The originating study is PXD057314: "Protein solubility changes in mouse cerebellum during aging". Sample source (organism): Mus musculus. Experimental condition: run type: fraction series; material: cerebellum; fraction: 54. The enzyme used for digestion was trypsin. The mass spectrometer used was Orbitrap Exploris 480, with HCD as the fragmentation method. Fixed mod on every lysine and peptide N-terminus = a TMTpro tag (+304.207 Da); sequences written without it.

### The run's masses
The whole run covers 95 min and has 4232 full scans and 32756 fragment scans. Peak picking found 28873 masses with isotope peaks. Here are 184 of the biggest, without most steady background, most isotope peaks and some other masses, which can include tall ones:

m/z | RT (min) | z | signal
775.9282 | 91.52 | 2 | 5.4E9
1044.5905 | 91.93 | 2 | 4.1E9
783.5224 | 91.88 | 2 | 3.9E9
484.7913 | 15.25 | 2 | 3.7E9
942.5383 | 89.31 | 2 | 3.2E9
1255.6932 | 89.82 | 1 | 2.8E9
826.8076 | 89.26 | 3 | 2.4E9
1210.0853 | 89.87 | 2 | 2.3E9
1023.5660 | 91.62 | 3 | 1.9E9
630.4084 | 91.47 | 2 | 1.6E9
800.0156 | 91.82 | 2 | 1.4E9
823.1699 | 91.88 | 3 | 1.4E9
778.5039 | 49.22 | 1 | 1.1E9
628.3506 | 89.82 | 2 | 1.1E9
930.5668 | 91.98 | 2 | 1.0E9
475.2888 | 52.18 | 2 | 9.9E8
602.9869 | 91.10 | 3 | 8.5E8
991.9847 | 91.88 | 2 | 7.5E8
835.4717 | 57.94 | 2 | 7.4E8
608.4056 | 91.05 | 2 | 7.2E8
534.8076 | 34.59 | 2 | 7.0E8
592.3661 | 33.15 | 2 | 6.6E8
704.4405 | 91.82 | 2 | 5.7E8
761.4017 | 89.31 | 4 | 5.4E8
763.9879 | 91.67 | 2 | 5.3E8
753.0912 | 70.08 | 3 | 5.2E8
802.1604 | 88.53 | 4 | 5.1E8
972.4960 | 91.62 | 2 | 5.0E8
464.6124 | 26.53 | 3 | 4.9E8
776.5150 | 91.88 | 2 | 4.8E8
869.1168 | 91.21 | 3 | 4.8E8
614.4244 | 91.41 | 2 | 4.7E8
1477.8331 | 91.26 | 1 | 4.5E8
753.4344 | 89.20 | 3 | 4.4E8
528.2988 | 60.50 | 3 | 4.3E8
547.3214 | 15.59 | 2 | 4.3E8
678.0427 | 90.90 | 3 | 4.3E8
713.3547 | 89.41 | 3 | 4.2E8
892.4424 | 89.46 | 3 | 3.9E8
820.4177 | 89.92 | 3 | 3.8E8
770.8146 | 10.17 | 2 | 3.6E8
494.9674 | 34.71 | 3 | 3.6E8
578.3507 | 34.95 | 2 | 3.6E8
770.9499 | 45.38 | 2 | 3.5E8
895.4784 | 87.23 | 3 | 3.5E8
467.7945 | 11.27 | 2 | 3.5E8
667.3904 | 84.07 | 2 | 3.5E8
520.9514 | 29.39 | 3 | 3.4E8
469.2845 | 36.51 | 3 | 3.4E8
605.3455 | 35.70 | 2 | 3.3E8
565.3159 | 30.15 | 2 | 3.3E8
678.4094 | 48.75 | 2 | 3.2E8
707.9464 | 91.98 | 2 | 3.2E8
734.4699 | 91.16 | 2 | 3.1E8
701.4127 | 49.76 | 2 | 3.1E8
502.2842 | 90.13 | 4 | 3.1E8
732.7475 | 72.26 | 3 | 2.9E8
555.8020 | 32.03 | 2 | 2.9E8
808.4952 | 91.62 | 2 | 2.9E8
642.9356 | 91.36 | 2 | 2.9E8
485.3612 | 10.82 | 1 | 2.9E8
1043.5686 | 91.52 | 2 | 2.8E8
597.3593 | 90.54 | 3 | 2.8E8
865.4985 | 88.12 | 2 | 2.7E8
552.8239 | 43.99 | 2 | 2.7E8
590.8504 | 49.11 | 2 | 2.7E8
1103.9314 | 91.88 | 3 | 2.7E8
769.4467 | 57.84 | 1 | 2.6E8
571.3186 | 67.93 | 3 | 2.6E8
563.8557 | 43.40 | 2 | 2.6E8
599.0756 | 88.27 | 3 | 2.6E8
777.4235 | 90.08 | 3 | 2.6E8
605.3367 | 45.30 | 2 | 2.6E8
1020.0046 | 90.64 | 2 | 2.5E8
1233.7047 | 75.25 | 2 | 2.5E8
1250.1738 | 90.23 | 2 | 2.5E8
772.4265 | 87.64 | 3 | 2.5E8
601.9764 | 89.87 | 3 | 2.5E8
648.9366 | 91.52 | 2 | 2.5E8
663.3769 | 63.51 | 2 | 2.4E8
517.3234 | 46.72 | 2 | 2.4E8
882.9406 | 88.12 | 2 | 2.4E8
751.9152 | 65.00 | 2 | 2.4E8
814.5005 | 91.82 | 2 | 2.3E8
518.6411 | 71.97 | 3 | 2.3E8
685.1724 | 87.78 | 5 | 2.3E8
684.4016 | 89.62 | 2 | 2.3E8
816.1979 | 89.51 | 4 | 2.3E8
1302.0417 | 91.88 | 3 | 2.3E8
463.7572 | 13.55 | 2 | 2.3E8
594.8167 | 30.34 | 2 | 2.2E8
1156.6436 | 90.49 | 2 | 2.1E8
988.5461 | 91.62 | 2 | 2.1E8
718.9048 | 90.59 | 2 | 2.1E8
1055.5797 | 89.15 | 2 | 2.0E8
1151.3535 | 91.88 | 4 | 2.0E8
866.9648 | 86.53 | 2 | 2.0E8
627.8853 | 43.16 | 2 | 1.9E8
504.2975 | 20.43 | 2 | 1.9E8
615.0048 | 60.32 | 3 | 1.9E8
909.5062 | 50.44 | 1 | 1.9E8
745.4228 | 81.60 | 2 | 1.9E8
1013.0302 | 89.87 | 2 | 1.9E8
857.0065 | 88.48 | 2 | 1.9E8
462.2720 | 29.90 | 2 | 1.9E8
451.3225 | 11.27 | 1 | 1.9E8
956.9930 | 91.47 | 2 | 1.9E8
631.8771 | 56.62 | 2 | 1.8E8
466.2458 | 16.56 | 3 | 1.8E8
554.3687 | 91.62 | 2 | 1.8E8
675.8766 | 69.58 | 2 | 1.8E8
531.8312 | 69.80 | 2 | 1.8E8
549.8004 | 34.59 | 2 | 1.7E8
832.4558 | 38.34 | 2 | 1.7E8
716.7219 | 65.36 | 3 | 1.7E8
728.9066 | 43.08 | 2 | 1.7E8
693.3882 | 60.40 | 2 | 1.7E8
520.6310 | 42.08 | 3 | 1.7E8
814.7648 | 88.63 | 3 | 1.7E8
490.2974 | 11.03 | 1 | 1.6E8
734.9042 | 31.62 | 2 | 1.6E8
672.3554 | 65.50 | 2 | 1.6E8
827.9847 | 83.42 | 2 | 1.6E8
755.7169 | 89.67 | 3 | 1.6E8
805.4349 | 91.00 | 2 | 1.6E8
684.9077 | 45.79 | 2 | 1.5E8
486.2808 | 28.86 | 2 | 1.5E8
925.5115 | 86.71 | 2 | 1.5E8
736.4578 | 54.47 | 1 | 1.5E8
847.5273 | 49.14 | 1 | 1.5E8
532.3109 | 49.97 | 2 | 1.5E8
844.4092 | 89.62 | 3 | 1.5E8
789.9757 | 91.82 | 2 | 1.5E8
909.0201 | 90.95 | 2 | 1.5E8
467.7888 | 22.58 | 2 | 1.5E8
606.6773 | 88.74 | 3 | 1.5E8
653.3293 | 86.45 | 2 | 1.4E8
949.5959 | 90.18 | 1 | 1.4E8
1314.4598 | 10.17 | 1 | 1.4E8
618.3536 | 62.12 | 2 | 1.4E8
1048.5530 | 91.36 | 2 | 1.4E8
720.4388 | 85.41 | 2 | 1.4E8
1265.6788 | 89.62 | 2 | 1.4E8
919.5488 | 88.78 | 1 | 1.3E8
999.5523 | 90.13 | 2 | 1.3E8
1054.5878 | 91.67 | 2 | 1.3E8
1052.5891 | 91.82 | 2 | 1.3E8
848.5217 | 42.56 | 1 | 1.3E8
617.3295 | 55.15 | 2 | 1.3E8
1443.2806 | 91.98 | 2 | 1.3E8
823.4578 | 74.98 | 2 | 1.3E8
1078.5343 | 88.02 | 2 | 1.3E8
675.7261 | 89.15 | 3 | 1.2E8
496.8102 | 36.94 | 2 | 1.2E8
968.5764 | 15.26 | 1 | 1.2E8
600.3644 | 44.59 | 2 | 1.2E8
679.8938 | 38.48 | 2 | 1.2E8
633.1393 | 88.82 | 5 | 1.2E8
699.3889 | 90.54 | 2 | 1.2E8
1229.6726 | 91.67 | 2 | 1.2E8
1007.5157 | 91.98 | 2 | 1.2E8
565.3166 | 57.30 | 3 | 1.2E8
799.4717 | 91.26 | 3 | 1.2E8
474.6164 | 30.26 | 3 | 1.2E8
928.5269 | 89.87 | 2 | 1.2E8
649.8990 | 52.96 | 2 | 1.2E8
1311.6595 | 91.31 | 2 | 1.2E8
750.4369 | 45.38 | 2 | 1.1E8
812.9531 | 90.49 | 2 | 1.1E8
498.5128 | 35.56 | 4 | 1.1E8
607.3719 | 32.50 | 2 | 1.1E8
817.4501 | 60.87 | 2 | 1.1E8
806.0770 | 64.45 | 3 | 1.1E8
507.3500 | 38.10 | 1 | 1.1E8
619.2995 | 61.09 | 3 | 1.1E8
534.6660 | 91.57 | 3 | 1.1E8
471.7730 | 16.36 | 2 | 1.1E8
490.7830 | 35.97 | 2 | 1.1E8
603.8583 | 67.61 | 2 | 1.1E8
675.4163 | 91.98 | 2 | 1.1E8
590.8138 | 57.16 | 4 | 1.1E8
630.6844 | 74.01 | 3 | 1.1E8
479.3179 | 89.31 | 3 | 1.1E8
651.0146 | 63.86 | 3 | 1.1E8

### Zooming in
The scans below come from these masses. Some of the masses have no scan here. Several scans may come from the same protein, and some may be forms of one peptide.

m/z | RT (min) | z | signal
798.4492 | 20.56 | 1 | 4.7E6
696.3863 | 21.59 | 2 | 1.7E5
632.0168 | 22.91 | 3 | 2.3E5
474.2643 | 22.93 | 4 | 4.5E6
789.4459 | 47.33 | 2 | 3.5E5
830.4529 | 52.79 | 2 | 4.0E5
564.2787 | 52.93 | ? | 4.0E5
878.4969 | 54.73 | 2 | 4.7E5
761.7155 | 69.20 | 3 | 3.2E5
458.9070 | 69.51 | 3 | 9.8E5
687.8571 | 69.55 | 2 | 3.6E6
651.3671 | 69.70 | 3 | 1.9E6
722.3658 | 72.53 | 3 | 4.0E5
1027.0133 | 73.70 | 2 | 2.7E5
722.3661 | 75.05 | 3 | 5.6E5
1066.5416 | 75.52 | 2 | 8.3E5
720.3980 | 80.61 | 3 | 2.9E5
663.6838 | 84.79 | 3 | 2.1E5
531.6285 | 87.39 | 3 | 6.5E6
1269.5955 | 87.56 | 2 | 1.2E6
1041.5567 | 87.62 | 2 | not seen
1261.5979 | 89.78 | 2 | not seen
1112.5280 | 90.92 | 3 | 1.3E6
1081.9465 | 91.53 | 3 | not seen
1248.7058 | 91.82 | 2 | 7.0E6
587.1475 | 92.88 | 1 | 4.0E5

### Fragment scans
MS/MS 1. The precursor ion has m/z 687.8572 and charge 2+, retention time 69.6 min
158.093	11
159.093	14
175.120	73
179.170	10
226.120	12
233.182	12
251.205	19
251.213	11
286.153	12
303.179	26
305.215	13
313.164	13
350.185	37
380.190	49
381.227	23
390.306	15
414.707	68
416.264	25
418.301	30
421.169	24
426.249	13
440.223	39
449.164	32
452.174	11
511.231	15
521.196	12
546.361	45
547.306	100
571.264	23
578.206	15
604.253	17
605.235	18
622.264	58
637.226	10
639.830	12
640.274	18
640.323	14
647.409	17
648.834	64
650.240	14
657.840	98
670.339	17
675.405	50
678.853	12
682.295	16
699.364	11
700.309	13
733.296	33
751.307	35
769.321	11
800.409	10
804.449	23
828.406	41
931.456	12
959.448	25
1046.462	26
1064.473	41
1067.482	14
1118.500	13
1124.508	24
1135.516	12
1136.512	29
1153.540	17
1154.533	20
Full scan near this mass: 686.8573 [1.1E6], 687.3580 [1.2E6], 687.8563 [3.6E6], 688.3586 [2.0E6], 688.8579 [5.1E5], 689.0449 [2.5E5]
Annotated peaks: 158.093 [y1-NH3]; 175.120 [y1]; 305.215 [whole tag]; 390.306 [a1]; 418.301 [b1]; 546.361 [b2]; 571.264 [y5]; 647.409 [a3]; 675.405 [b3]; 678.853 [parent-H2O^2]; 682.295 [y6-H2O]; 700.309 [y6]; 804.449 [b4]
Rank 1: LQEEGHSDR (99%)

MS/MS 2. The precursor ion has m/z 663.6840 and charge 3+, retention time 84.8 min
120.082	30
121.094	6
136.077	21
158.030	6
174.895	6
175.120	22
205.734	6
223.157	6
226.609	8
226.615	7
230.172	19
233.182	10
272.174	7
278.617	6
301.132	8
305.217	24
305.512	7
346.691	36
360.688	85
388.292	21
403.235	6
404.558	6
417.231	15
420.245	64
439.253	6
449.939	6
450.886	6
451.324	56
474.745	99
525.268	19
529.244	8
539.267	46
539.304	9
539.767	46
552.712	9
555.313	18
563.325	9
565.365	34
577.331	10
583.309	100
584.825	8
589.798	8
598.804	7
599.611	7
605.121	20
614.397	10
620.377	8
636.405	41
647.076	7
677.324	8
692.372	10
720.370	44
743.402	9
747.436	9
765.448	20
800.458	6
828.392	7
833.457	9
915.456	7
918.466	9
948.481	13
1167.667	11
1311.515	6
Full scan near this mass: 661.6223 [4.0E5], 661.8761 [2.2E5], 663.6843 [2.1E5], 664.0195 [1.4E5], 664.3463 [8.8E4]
Annotated peaks: 120.082 [immonium F]; 136.077 [immonium Y]; 301.132 [internal-YH]; 305.217 [whole tag]; 360.688 [b3^2]; 417.231 [b4^2]; 420.245 [b1]; 451.324 [y1]; 474.745 [b5^2]; 529.244 [internal-YHLD]; 539.267 [b6^2]; 539.767 [b6^2 M+1]; 555.313 [a2]; 565.365 [y2]; 583.309 [b2]; 636.405 [y3]; 677.324 [b8^2]; 692.372 [a3]; 720.370 [b3]; 747.436 [y4-H2O]; 765.448 [y4]; 833.457 [b4]; 948.481 [b5]
Rank 1: DYHLDEFEANK (99%)

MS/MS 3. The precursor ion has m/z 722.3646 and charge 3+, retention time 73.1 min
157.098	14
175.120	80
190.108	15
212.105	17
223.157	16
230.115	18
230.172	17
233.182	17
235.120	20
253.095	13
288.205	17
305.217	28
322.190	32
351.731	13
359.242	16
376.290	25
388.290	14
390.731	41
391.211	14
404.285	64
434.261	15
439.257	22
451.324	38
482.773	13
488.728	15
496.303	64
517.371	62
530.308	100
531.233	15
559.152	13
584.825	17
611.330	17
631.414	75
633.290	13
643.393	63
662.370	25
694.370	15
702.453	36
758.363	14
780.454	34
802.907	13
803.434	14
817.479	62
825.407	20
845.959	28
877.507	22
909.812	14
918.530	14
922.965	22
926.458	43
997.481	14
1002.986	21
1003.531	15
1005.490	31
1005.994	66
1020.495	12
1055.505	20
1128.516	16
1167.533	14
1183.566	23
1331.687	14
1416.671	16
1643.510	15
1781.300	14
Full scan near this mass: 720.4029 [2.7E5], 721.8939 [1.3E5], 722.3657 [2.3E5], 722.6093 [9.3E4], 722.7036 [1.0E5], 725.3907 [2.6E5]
Annotated peaks: 175.120 [y1]; 288.205 [y2]; 305.217 [whole tag]; 322.190 [internal-HAL]; 359.242 [y3]; 376.290 [a1]; 404.285 [b1]; 496.303 [y4]; 517.371 [b2]; 611.330 [y5]; 631.414 [b3]; 694.370 [y6-CH4SO]; 702.453 [b4]; 758.363 [y6]; 817.479 [b5]; 825.407 [y7-CH4SO]; 918.530 [b6]; 926.458 [y8-CH4SO]; 1055.505 [y9-CH4SO]; 1183.566 [y10-CH4SO]
Rank 1: VLNADTQETMM(+15.99)DHALR (85%); or VLNADTQETM(+15.99)MDHALR (10%)

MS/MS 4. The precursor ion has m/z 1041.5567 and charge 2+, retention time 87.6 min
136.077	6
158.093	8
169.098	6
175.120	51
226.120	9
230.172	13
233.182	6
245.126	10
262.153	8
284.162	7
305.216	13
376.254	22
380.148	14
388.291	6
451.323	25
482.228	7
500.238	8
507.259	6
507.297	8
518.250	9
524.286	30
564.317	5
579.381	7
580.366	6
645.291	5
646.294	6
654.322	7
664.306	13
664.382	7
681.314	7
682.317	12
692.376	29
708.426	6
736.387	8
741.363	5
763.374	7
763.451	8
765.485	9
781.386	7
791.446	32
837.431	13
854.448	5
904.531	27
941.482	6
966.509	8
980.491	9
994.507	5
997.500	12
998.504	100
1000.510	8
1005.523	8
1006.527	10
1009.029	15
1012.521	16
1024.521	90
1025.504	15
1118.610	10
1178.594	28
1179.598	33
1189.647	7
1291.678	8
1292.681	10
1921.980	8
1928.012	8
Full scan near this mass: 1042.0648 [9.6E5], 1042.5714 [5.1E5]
Annotated peaks: 305.216 [whole tag]; 376.254 [b1]; 451.323 [y1]; 507.297 [b2]; 564.317 [b3]; 580.366 [y2]; 664.382 [a4]; 692.376 [b4]; 708.426 [y3]; 763.451 [a5]; 791.446 [b5]; 904.531 [b6]; 966.509 [y5]; 1178.594 [y7]; 1179.598 [y7 M+1]; 1291.678 [y8]; 1292.681 [y8 M+1]
Rank 1: AMGQVLPDEEQEK (90%)
Probable co-eluting peptide: DSTQTPAIAPQSQPAATDSSVSVQK, charge 3, m/z 1041.55; its peaks: 579.381 [y2]; 736.387 [b4]; 765.485 [y4]; 837.431 [b5]; 1005.523 [b7]; 1118.610 [b8]; 1189.647 [b9]

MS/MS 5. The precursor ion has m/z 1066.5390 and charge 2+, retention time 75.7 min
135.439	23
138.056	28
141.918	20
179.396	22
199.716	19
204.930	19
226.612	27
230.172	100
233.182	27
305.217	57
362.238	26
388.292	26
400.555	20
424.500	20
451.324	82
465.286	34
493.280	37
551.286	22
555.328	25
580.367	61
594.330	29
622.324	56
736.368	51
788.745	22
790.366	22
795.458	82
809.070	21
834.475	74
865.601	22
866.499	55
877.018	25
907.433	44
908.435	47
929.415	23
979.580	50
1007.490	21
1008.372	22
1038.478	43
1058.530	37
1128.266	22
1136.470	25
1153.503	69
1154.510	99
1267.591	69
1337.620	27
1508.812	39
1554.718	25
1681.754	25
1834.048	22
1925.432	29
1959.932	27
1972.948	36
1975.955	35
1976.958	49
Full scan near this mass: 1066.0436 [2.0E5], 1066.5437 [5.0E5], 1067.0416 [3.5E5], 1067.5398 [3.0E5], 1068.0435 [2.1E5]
Annotated peaks: 305.217 [whole tag]; 362.238 [b1]; 451.324 [y1]; 465.286 [a2]; 493.280 [b2]; 580.367 [y2]; 594.330 [a3]; 622.324 [b3]; 736.368 [b4]; 795.458 [y4]; 866.499 [y5]; 907.433 [b6]; 908.435 [b6 M+1]; 979.580 [y6]; 1038.478 [b7]; 1136.470 [b8-NH3]; 1153.503 [b8]; 1154.510 [b8 M+1]; 1337.620 [b10]; 1681.754 [b13]
Rank 1: GMENGNMDLASQEK (99%)

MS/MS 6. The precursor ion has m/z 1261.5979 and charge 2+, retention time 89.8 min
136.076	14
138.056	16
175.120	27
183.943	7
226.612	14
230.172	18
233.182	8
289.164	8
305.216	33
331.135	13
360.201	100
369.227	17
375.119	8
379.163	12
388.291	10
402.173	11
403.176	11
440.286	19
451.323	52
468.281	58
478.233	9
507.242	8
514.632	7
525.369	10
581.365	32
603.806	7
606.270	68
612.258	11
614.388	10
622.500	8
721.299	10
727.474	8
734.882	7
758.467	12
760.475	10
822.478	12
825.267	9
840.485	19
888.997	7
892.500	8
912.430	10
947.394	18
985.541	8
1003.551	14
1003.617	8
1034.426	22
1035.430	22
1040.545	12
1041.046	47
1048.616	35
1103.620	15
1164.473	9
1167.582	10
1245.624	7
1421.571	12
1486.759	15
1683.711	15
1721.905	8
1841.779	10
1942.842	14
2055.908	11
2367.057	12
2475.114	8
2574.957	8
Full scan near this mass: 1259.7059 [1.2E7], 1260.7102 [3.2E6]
Annotated peaks: 136.076 [immonium Y]; 175.120 [y1]; 289.164 [y3]; 305.216 [whole tag]; 360.201 [y4]; 440.286 [a1]; 468.281 [b1]; 581.365 [b2]; 606.270 [y6]; 721.299 [y7]; 822.478 [b5-H2O]; 840.485 [b5]; 947.394 [y9]; 985.541 [b6-H2O]; 1003.551 [b6]; 1034.426 [y10]; 1035.430 [y10 M+1]
Rank 1: YLTGTYVQEESPEDMDAGGR (99%)

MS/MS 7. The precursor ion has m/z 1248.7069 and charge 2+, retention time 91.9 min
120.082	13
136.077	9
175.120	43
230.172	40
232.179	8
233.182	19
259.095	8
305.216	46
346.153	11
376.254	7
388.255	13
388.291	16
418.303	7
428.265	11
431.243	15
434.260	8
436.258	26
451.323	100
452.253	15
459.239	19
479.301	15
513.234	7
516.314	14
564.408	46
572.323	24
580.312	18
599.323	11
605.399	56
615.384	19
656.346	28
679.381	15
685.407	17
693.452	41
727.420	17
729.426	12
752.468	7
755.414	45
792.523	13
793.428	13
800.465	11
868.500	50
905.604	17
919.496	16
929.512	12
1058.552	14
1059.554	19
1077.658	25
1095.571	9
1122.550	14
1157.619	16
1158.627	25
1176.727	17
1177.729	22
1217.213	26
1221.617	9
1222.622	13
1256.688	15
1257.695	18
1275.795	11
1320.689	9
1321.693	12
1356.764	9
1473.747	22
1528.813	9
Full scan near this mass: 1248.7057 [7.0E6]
Annotated peaks: 305.216 [whole tag]; 451.323 [y1]; 452.253 [b1]; 516.314 [b2-CH4SO]; 564.408 [y2]; 580.312 [b2]; 615.384 [b3-CH4SO]; 679.381 [b3]; 693.452 [y3]; 729.426 [b4-CH4SO]; 792.523 [y4]; 793.428 [b4]; 800.465 [b5-CH4SO]; 905.604 [y5]; 929.512 [b6-CH4SO]; 1058.552 [b7-CH4SO]; 1059.554 [b7-CH4SO M+1]; 1077.658 [y7]; 1122.550 [b7]; 1157.619 [b8-CH4SO]; 1176.727 [y8]; 1177.729 [y8 M+1]; 1221.617 [b8]; 1222.622 [b8 M+1]; 1256.688 [b9-CH4SO]; 1257.695 [b9-CH4SO M+1]; 1275.795 [y9]; 1320.689 [b9]; 1321.693 [b9 M+1]
Rank 1: M(+15.99)QVNAEEVVVGDLVEIK (99%)

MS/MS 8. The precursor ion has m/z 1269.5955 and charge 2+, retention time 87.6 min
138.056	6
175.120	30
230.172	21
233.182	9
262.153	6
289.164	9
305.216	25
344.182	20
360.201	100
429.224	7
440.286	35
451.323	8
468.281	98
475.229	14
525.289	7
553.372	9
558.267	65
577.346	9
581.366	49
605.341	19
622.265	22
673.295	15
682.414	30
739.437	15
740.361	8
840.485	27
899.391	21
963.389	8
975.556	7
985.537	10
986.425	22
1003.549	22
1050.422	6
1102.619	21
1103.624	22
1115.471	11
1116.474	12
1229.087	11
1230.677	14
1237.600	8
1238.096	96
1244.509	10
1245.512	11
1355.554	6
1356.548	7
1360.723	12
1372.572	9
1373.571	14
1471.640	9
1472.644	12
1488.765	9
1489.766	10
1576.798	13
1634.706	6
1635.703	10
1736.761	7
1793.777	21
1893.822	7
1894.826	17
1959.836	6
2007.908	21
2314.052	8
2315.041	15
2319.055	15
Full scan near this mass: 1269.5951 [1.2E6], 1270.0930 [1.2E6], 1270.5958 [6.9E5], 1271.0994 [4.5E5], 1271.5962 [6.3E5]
Relative to scan 6, this peptide measures about 16.00 Da heavier. The peaks in common include scan 6's b1, b2, b5, b6, y1, y3 and y4. Shifted by that mass: scan 6's y6 to 622.265, y9 to 963.389, y10 to 1050.422.
Annotated peaks: 175.120 [y1]; 289.164 [y3]; 305.216 [whole tag]; 360.201 [y4]; 440.286 [a1]; 468.281 [b1]; 475.229 [y5]; 553.372 [a2]; 558.267 [y6-CH4SO]; 581.366 [b2]; 622.265 [y6]; 673.295 [y7-CH4SO]; 682.414 [b3]; 739.437 [b4]; 840.485 [b5]; 899.391 [y9-CH4SO]; 963.389 [y9]; 975.556 [a6]; 985.537 [b6-H2O]; 986.425 [y10-CH4SO]; 1003.549 [b6]; 1050.422 [y10]; 1102.619 [b7]; 1103.624 [b7 M+1]; 1115.471 [y11-CH4SO]; 1116.474 [y11-CH4SO M+1]; 1230.677 [b8]; 1237.600 [parent-CH4SO^2]; 1244.509 [y12-CH4SO]; 1245.512 [y12-CH4SO M+1]; 1372.572 [y13-CH4SO]; 1373.571 [y13-CH4SO M+1]; 1471.640 [y14-CH4SO]; 1472.644 [y14-CH4SO M+1]; 1488.765 [b10]; 1489.766 [b10 M+1]; 1634.706 [y15-CH4SO]; 1635.703 [y15-CH4SO M+1]; 1893.822 [y18-CH4SO]
Rank 1: YLTGTYVQEESPEDM(+15.99)DAGGR (99%)

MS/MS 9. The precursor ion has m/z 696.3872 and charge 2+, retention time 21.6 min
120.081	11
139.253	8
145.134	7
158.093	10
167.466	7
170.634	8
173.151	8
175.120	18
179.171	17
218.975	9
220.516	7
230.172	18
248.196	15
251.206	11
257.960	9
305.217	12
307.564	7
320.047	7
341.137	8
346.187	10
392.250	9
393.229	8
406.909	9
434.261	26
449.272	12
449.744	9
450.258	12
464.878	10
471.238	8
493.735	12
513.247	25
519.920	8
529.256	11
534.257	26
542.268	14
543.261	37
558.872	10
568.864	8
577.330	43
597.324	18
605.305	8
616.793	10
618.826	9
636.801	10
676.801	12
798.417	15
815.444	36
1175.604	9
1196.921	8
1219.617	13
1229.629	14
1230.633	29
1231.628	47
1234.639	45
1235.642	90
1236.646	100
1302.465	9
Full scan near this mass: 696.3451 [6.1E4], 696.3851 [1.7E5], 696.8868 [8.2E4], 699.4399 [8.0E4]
Annotated peaks: 158.093 [y1-NH3]; 175.120 [y1]; 305.217 [whole tag]; 346.187 [y3]; 392.250 [b1]; 449.272 [b2]; 577.330 [b3]; 605.305 [y6]; 798.417 [y8-NH3]; 815.444 [y8]
Rank 1: SGQPLTGTNGR (80%); or anything else (20%)

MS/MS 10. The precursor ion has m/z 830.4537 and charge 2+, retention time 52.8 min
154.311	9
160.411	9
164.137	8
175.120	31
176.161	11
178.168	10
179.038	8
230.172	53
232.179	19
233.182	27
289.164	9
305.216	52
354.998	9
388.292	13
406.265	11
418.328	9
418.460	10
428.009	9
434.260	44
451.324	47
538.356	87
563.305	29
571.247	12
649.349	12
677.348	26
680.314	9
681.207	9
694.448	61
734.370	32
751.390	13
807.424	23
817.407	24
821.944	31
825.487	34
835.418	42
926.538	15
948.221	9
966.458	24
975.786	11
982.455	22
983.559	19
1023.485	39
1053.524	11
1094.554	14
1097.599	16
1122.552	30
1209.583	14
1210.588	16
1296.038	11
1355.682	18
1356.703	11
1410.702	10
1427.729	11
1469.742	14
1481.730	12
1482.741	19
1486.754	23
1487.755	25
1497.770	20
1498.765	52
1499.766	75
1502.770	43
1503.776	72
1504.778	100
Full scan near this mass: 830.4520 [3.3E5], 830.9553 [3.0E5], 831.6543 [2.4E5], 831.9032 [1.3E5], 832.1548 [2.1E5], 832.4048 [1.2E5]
Annotated peaks: 305.216 [whole tag]; 406.265 [a1]; 434.260 [b1]; 451.324 [y1]; 538.356 [y2]; 563.305 [b2]; 649.349 [a3]; 677.348 [b3]; 694.448 [y4]; 734.370 [b4]; 807.424 [a5]; 817.407 [b5-H2O]; 821.944 [parent-NH3^2]; 825.487 [y5]; 835.418 [b5]; 926.538 [y6]; 966.458 [b6]; 983.559 [y7]; 1023.485 [b7]; 1094.554 [a8]; 1097.599 [y8]; 1122.552 [b8]; 1209.583 [b9]; 1210.588 [b9 M+1]
Rank 1: EENGTMGVSK (99%)

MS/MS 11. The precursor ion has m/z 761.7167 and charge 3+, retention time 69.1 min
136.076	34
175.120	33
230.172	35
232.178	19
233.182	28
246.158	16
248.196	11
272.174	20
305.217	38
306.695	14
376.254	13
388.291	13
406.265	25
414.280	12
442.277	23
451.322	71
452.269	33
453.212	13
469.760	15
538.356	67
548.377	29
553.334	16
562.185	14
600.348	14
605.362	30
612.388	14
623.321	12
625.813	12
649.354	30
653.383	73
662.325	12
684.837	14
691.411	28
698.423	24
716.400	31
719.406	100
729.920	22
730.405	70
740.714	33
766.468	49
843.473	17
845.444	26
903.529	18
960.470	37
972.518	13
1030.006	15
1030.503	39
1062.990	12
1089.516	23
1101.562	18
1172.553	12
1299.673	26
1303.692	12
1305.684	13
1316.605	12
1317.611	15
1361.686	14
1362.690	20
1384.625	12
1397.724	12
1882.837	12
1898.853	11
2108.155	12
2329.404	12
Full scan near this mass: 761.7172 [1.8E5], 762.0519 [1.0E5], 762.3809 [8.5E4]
Annotated peaks: 136.076 [immonium Y]; 305.217 [whole tag]; 406.265 [b1]; 451.322 [y1]; 452.269 [y5^2]; 453.212 [internal-SHLD]; 538.356 [y2]; 553.334 [b2]; 653.383 [y3]; 716.400 [b3]; 766.468 [y4]; 845.444 [b4]; 903.529 [y5]; 960.470 [b5]; 1089.516 [b6]; 1172.553 [b7-CH4SO]; 1316.605 [b9-CH4SO]; 1317.611 [b9-CH4SO M+1]
Rank 1: TFYEDEM(+15.99)GSHLDSK (99%)

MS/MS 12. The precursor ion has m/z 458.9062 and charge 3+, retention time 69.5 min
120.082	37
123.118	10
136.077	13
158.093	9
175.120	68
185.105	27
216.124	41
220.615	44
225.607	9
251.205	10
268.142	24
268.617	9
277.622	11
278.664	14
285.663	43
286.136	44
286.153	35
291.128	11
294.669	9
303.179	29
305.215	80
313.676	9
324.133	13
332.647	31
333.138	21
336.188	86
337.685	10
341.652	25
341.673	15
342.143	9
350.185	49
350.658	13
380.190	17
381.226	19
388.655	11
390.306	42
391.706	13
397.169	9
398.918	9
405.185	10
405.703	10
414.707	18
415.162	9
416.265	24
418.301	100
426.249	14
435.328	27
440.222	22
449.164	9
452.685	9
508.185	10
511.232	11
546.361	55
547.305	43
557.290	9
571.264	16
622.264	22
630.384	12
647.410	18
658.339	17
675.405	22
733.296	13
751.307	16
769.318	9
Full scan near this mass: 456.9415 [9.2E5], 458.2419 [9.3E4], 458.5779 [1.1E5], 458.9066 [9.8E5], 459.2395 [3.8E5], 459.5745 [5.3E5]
The same neutral mass as scan 1, in a different charge state and at about the same time. Recurring here: scan 1's b1, b2, b3, y1 and y5.
Annotated peaks: 158.093 [y1-NH3]; 175.120 [y1]; 277.622 [y5-NH3^2]; 286.136 [y5^2]; 305.215 [whole tag]; 324.133 [internal-EGH]; 341.652 [y6-H2O^2]; 342.143 [y6-NH3^2]; 350.658 [y6^2]; 390.306 [a1]; 418.301 [b1]; 546.361 [b2]; 571.264 [y5]; 647.410 [a3]; 675.405 [b3]
Rank 1: LQEEGHSDR (95%)

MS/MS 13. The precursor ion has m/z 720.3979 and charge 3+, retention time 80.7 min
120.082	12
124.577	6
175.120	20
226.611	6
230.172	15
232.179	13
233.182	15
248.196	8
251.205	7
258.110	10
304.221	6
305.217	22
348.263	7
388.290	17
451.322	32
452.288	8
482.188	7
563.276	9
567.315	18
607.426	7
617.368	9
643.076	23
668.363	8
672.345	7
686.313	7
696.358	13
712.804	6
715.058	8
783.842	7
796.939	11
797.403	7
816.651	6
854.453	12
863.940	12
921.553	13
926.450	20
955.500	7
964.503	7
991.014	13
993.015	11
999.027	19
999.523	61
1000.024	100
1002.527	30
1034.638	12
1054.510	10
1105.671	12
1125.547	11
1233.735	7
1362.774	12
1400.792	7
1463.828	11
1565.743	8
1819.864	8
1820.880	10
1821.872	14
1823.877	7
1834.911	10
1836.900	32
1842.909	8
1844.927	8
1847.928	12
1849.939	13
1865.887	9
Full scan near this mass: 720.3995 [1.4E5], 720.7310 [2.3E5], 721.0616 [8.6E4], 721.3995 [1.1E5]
Annotated peaks: 120.082 [immonium F]; 304.221 [y2^2]; 305.217 [whole tag]; 451.322 [y1]; 452.288 [b1]; 567.315 [b2]; 607.426 [y2]; 617.368 [y8^2]; 668.363 [a3]; 696.358 [b3]; 796.939 [y11^2]; 797.403 [b4]; 854.453 [y12^2]; 921.553 [y5]; 926.450 [b5]; 1034.638 [y6]; 1054.510 [b6]; 1105.671 [y7]; 1125.547 [b7]; 1233.735 [y8]; 1362.774 [y9]; 1463.828 [y10]
Rank 1: FDETEQALANERK (99%)

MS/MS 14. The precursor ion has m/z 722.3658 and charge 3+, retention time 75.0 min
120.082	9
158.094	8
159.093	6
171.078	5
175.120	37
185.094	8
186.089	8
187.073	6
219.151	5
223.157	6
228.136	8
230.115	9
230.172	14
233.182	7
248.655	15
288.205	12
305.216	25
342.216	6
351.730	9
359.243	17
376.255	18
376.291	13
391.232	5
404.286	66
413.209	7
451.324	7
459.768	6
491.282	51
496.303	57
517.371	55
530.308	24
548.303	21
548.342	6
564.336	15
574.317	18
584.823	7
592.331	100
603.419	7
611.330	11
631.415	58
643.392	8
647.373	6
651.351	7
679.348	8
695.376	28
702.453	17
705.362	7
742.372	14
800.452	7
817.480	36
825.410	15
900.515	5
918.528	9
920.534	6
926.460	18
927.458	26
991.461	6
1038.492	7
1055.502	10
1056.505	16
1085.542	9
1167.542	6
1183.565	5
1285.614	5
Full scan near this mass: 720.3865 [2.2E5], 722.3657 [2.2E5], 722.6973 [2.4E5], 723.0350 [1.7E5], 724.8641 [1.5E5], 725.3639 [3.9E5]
The same precursor as scan 3, but 2 min later. A modification may sit on another residue here, which would move the fragments between the two sites. Shared peaks include scan 3's b4, b5, b6, y1, y2, y3, y4 and y5.
Annotated peaks: 158.094 [y1-NH3]; 175.120 [y1]; 186.089 [internal-NA]; 187.073 [internal-AD]; 228.136 [internal-LN]; 230.115 [internal-TQ]; 248.655 [y4^2]; 288.205 [y2]; 305.216 [whole tag]; 342.216 [y3-NH3]; 359.243 [y3]; 376.291 [a1]; 404.286 [b1]; 496.303 [y4]; 517.371 [b2]; 603.419 [a3]; 611.330 [y5]; 631.415 [b3]; 702.453 [b4]; 742.372 [y6]; 800.452 [b5-NH3]; 817.480 [b5]; 825.410 [y7-CH4SO]; 900.515 [b6-H2O]; 918.528 [b6]; 926.460 [y8-CH4SO]; 1055.502 [y9-CH4SO]; 1183.565 [y10-CH4SO]
Rank 1: VLNADTQETM(+15.99)MDHALR (98%)

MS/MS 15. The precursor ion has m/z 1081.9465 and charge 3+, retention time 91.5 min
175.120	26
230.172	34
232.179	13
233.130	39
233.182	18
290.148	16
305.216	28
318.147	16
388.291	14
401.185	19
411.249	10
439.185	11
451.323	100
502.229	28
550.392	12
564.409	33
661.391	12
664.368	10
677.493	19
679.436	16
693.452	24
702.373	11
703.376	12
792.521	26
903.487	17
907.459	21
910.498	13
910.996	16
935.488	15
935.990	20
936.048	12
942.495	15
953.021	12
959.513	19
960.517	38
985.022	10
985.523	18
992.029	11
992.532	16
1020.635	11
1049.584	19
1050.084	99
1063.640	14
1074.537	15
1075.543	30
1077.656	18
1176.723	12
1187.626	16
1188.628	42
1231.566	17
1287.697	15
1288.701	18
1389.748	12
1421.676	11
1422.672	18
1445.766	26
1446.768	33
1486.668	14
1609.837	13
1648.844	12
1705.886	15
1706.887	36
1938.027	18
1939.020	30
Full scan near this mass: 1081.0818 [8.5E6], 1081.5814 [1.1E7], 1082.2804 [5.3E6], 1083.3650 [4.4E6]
Compared with scan 7, this peptide measures about 747.42 Da heavier. The peaks in common include scan 7's y1, y2, y3, y4, y7 and y8.
Annotated peaks: 305.216 [whole tag]; 451.323 [y1]; 564.409 [y2]; 664.368 [b6^2]; 693.452 [y3]; 792.521 [y4]; 935.488 [b11^2]; 935.990 [b11^2 M+1]; 985.022 [b12^2]; 985.523 [b12^2 M+1]; 1020.635 [y6]; 1077.656 [y7]; 1176.723 [y8]
Rank 1: EGEKM(+15.99)QVNAEEVVVGDLVEIK (99%)

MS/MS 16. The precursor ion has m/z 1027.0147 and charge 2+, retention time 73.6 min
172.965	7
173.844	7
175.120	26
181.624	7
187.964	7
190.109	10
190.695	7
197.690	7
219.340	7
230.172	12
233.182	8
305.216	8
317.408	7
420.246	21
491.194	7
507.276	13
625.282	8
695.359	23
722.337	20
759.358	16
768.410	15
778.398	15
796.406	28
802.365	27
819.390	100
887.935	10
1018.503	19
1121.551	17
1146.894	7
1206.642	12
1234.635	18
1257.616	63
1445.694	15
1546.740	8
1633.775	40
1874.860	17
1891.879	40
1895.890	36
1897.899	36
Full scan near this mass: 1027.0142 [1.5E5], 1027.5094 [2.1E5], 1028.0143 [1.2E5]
Annotated peaks: 175.120 [y1]; 305.216 [whole tag]; 420.246 [b1]; 507.276 [b2]; 625.282 [y5]; 695.359 [b4]; 722.337 [y6]; 768.410 [a5]; 778.398 [b5-H2O]; 796.406 [b5]; 802.365 [y7-NH3]; 819.390 [y7]; 1018.503 [parent-NH3^2]; 1121.551 [b8]; 1206.642 [a9]; 1234.635 [b9]; 1257.616 [y11]; 1445.694 [y13]; 1546.740 [y14]; 1633.775 [y15]
Rank 1: DSTSTPNNLPPSMMTR (99%)

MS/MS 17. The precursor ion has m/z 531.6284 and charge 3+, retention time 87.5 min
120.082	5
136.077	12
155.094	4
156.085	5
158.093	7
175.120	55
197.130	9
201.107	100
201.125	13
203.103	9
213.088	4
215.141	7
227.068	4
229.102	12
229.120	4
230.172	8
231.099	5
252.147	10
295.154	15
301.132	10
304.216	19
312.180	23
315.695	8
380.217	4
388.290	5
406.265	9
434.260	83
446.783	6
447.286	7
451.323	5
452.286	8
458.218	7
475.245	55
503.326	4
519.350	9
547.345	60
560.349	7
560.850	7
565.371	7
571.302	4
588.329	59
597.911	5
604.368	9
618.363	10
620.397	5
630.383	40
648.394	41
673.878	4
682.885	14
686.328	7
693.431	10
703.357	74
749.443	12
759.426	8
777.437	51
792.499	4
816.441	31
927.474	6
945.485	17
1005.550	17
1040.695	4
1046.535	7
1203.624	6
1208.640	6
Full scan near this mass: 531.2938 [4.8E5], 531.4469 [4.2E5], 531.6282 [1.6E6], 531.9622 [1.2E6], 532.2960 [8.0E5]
Annotated peaks: 136.077 [immonium Y]; 158.093 [y1-NH3]; 175.120 [y1]; 197.130 [internal-LT-H2O]; 201.125 [internal-LD-CO]; 203.103 [internal-TE-CO]; 213.088 [internal-TE-H2O]; 215.141 [internal-LT]; 229.120 [internal-LD]; 231.099 [internal-TE]; 295.154 [y2-NH3]; 301.132 [internal-YH]; 312.180 [y2]; 406.265 [a1]; 434.260 [b1]; 458.218 [y3-NH3]; 475.245 [y3]; 519.350 [a2]; 547.345 [b2]; 571.302 [y4-NH3]; 588.329 [y4]; 620.397 [a3]; 630.383 [b3-H2O]; 648.394 [b3]; 686.328 [y5-NH3]; 703.357 [y5]; 749.443 [a4]; 759.426 [b4-H2O]; 777.437 [b4]; 816.441 [y6]; 927.474 [y7-H2O]; 945.485 [y7]; 1005.550 [b6]; 1046.535 [y8]
Rank 1: ELTELDIYHR (99%)

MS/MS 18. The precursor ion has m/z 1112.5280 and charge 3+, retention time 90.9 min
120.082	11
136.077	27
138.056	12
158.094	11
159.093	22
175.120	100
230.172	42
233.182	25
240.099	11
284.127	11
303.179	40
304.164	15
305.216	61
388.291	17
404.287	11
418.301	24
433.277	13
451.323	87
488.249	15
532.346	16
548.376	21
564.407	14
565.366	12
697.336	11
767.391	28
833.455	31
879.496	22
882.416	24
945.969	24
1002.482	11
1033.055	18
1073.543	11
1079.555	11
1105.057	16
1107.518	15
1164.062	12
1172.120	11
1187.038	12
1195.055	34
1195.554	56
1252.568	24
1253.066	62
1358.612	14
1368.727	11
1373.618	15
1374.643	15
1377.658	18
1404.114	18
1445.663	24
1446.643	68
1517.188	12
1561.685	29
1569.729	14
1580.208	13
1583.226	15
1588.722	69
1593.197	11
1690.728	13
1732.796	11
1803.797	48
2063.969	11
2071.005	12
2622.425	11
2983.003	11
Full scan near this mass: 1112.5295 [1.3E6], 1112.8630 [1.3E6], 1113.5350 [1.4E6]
Annotated peaks: 136.077 [immonium Y]; 158.094 [y1-NH3]; 159.093 [immonium W]; 175.120 [y1]; 303.179 [y2]; 305.216 [whole tag]; 418.301 [b1]; 532.346 [b2]; 767.391 [b10^2]; 833.455 [b4]; 882.416 [y6]; 945.969 [b13^2]; 1195.554 [y9]; 1358.612 [y10]; 1445.663 [y11]
Rank 1: LNWDDRTVNDLEDSYGQQWTYEQR (90%)

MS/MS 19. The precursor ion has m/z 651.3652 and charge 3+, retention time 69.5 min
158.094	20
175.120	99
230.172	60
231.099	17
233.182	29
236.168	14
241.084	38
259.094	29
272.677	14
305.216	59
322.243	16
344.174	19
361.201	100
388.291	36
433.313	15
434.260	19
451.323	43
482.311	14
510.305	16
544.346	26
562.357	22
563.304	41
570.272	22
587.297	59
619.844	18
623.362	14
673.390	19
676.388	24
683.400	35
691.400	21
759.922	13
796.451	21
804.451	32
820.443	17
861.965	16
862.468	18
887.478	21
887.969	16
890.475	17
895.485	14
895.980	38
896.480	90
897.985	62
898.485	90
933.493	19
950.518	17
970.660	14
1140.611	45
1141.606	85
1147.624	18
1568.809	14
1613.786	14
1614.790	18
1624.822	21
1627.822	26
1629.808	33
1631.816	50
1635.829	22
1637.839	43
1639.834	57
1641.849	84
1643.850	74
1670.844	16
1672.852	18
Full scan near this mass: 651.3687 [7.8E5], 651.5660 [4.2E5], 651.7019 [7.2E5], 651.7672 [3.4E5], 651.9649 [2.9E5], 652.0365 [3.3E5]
Annotated peaks: 158.094 [y1-NH3]; 175.120 [y1]; 305.216 [whole tag]; 344.174 [y2-NH3]; 361.201 [y2]; 434.260 [b1]; 510.305 [y5^2]; 563.304 [b2]; 570.272 [y4-NH3]; 587.297 [y4]; 676.388 [b3]; 683.400 [b6^2]; 759.922 [y9^2]; 796.451 [b8^2]; 804.451 [b4]; 933.493 [b5]
Rank 1: EELQEKPEWR (99%)

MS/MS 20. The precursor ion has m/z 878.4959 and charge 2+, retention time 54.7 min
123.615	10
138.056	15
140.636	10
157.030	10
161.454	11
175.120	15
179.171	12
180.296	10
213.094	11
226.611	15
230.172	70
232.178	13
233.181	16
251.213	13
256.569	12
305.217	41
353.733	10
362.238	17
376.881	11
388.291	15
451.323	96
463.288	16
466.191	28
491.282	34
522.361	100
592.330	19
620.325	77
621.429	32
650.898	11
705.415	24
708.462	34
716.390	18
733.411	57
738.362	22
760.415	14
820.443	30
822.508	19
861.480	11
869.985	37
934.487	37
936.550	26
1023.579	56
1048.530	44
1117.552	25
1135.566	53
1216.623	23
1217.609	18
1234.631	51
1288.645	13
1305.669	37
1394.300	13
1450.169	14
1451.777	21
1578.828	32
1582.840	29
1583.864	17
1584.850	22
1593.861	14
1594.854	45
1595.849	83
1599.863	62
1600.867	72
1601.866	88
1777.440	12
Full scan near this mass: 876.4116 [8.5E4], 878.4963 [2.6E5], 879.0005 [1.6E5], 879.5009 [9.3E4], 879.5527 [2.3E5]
Annotated peaks: 305.217 [whole tag]; 362.238 [b1]; 451.323 [y1]; 463.288 [a2]; 491.282 [b2]; 522.361 [y2]; 592.330 [a3]; 620.325 [b3]; 621.429 [y3]; 705.415 [a4]; 708.462 [y4]; 733.411 [b4]; 820.443 [b5]; 822.508 [y5]; 869.985 [parent-NH3^2]; 934.487 [b6]; 936.550 [y6]; 1023.579 [y7]; 1048.530 [b7]; 1117.552 [b8-H2O]; 1135.566 [b8]; 1216.623 [b9-H2O]; 1217.609 [b9-NH3]; 1234.631 [b9]; 1288.645 [b10-NH3]; 1305.669 [b10]
Rank 1: GEELSNNSVAK (99%)

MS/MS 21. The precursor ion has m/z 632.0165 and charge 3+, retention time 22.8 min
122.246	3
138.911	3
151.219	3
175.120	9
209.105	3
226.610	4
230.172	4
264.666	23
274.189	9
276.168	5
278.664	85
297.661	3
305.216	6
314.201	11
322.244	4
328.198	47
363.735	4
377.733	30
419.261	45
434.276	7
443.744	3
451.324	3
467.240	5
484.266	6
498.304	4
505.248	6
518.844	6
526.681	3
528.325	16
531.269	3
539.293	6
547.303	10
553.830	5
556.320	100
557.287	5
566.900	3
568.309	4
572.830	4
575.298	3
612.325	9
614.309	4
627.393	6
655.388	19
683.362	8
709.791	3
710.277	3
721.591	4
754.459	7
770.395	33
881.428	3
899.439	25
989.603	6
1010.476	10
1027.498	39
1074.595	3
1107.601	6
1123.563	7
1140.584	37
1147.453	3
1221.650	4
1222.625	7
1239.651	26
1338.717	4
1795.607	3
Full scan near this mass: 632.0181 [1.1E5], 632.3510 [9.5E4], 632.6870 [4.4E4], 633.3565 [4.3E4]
Annotated peaks: 175.120 [y1]; 209.105 [internal-HA]; 276.168 [y2]; 278.664 [b2^2]; 297.661 [y5-H2O^2]; 305.216 [whole tag]; 328.198 [b3^2]; 377.733 [b4^2]; 419.261 [b1]; 434.276 [b5^2]; 467.240 [y4-NH3]; 484.266 [y4]; 498.304 [b6^2]; 505.248 [y9-H2O^2]; 528.325 [a2]; 539.293 [b2-NH3]; 556.320 [b2]; 612.325 [y5]; 627.393 [a3]; 655.388 [b3]; 683.362 [y6]; 754.459 [b4]; 770.395 [y7]; 881.428 [y8-H2O]; 899.439 [y8]; 1010.476 [y9-NH3]; 1027.498 [y9]; 1123.563 [y10-NH3]; 1140.584 [y10]; 1221.650 [y11-H2O]; 1222.625 [y11-NH3]; 1239.651 [y11]; 1338.717 [y12]
Rank 1: NHVVLQESAQHATR (99%)

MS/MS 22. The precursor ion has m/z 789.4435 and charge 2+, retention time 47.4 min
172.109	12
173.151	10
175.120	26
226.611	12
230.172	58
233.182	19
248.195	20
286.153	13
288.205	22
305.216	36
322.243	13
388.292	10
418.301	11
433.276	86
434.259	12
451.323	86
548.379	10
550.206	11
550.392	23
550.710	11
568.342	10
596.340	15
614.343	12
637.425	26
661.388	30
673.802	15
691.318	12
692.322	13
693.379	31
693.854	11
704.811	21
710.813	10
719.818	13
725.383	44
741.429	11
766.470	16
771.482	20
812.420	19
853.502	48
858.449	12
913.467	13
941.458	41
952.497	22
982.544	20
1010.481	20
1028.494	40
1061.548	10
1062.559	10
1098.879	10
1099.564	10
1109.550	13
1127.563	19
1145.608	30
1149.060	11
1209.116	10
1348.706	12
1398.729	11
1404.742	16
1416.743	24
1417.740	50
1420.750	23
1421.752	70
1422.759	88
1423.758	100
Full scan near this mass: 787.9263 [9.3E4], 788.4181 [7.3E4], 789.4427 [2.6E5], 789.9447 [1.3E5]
Annotated peaks: 305.216 [whole tag]; 433.276 [b1]; 451.323 [y1]; 550.392 [y2]; 568.342 [a2]; 596.340 [b2]; 637.425 [y3]; 725.383 [b3]; 766.470 [y4]; 812.420 [b4]; 853.502 [y5]; 913.467 [a5]; 941.458 [b5]; 982.544 [y6]; 1010.481 [b6-H2O]; 1028.494 [b6]; 1099.564 [a7]; 1109.550 [b7-H2O]; 1127.563 [b7]; 1145.608 [y7]
Rank 1: QYESESVK (99%)

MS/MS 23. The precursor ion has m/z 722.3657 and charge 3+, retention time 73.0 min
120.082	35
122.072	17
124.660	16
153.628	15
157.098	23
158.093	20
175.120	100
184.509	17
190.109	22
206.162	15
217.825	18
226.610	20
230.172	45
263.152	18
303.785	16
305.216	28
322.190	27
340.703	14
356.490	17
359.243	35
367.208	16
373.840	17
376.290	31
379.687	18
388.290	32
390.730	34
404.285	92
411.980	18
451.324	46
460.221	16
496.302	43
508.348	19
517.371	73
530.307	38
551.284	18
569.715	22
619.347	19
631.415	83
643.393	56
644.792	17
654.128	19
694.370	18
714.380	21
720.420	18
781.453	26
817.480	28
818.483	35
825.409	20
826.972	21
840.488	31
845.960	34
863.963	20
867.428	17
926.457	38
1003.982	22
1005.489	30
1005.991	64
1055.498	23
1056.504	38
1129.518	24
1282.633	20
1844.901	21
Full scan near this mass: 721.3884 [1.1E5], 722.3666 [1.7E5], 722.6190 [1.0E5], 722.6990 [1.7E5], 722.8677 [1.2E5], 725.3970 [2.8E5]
Same precursor as scan 14, but 2 min earlier. A modification may sit on another residue here, which would move the fragments between the two sites. The peaks in common include scan 14's b1, b2, b3, b5, y1, y3 and y4.
Annotated peaks: 158.093 [y1-NH3]; 175.120 [y1]; 305.216 [whole tag]; 322.190 [internal-HAL]; 359.243 [y3]; 376.290 [a1]; 379.687 [y6^2]; 404.285 [b1]; 496.302 [y4]; 517.371 [b2]; 631.415 [b3]; 694.370 [y6-CH4SO]; 817.480 [b5]; 825.409 [y7-CH4SO]; 926.457 [y8-CH4SO]; 1055.498 [y9-CH4SO]
Rank 1: VLNADTQETMM(+15.99)DHALR (55%); or VLNADTQETM(+15.99)MDHALR (40%)

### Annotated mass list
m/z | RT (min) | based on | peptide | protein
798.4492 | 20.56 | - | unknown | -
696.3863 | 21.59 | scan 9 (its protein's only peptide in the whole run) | SGQPLTGTNGR (uncertain) | Mtmr9, if the peptide is right (rests on one peptide)
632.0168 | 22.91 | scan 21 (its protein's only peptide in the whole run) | NHVVLQESAQHATR | Cwf19l1 (rests on one peptide)
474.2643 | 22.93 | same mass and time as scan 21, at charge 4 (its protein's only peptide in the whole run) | NHVVLQESAQHATR | Cwf19l1 (rests on one peptide)
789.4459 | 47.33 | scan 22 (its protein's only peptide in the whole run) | QYESESVK | Dop1b (rests on one peptide)
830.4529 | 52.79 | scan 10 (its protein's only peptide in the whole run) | EENGTMGVSK | Thoc2 (rests on one peptide)
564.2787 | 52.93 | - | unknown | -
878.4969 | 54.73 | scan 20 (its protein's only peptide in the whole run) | GEELSNNSVAK | Gprasp3 (rests on one peptide)
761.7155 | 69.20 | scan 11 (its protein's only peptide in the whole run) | TFYEDEM(+15.99)GSHLDSK | Akap8l (rests on one peptide)
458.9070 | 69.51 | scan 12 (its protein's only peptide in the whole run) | LQEEGHSDR | Zbtb34 (rests on one peptide)
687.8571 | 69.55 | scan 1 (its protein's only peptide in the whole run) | LQEEGHSDR | Zbtb34 (rests on one peptide)
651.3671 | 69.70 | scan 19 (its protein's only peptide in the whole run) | EELQEKPEWR | Ttpal (rests on one peptide)
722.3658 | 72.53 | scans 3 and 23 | VLNADTQETMM(+15.99)DHALR (site uncertain) | Apba2
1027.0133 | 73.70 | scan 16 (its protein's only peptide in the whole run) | DSTSTPNNLPPSMMTR | Mark4 (rests on one peptide)
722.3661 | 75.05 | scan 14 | VLNADTQETM(+15.99)MDHALR | Apba2
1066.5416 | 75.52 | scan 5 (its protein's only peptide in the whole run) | GMENGNMDLASQEK | Osbpl2 (rests on one peptide)
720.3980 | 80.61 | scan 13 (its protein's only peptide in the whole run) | FDETEQALANERK | Ddx46 (rests on one peptide)
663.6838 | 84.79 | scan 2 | DYHLDEFEANK | Myof
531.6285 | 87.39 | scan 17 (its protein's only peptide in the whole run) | ELTELDIYHR | Atg9a (rests on one peptide)
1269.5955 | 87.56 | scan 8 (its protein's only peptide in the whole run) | YLTGTYVQEESPEDM(+15.99)DAGGR | Agap1 (rests on one peptide)
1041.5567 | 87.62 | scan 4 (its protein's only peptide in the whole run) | AMGQVLPDEEQEK | Las1l (rests on one peptide)
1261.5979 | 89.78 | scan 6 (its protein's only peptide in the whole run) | YLTGTYVQEESPEDMDAGGR | Agap1 (rests on one peptide)
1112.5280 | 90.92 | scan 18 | LNWDDRTVNDLEDSYGQQWTYEQR | Atp1a3
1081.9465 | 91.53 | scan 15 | EGEKM(+15.99)QVNAEEVVVGDLVEIK | Atp1a3
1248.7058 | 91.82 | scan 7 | M(+15.99)QVNAEEVVVGDLVEIK | Atp1a3
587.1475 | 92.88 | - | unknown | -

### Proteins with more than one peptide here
- Scans 7, 15 and 18: 3 peptides of Sodium/potassium-transporting ATPase subunit alpha-3 (Atp1a3, Q6PIC6). These scans cover residues 164-184 and 878-901 of its 1013 residues.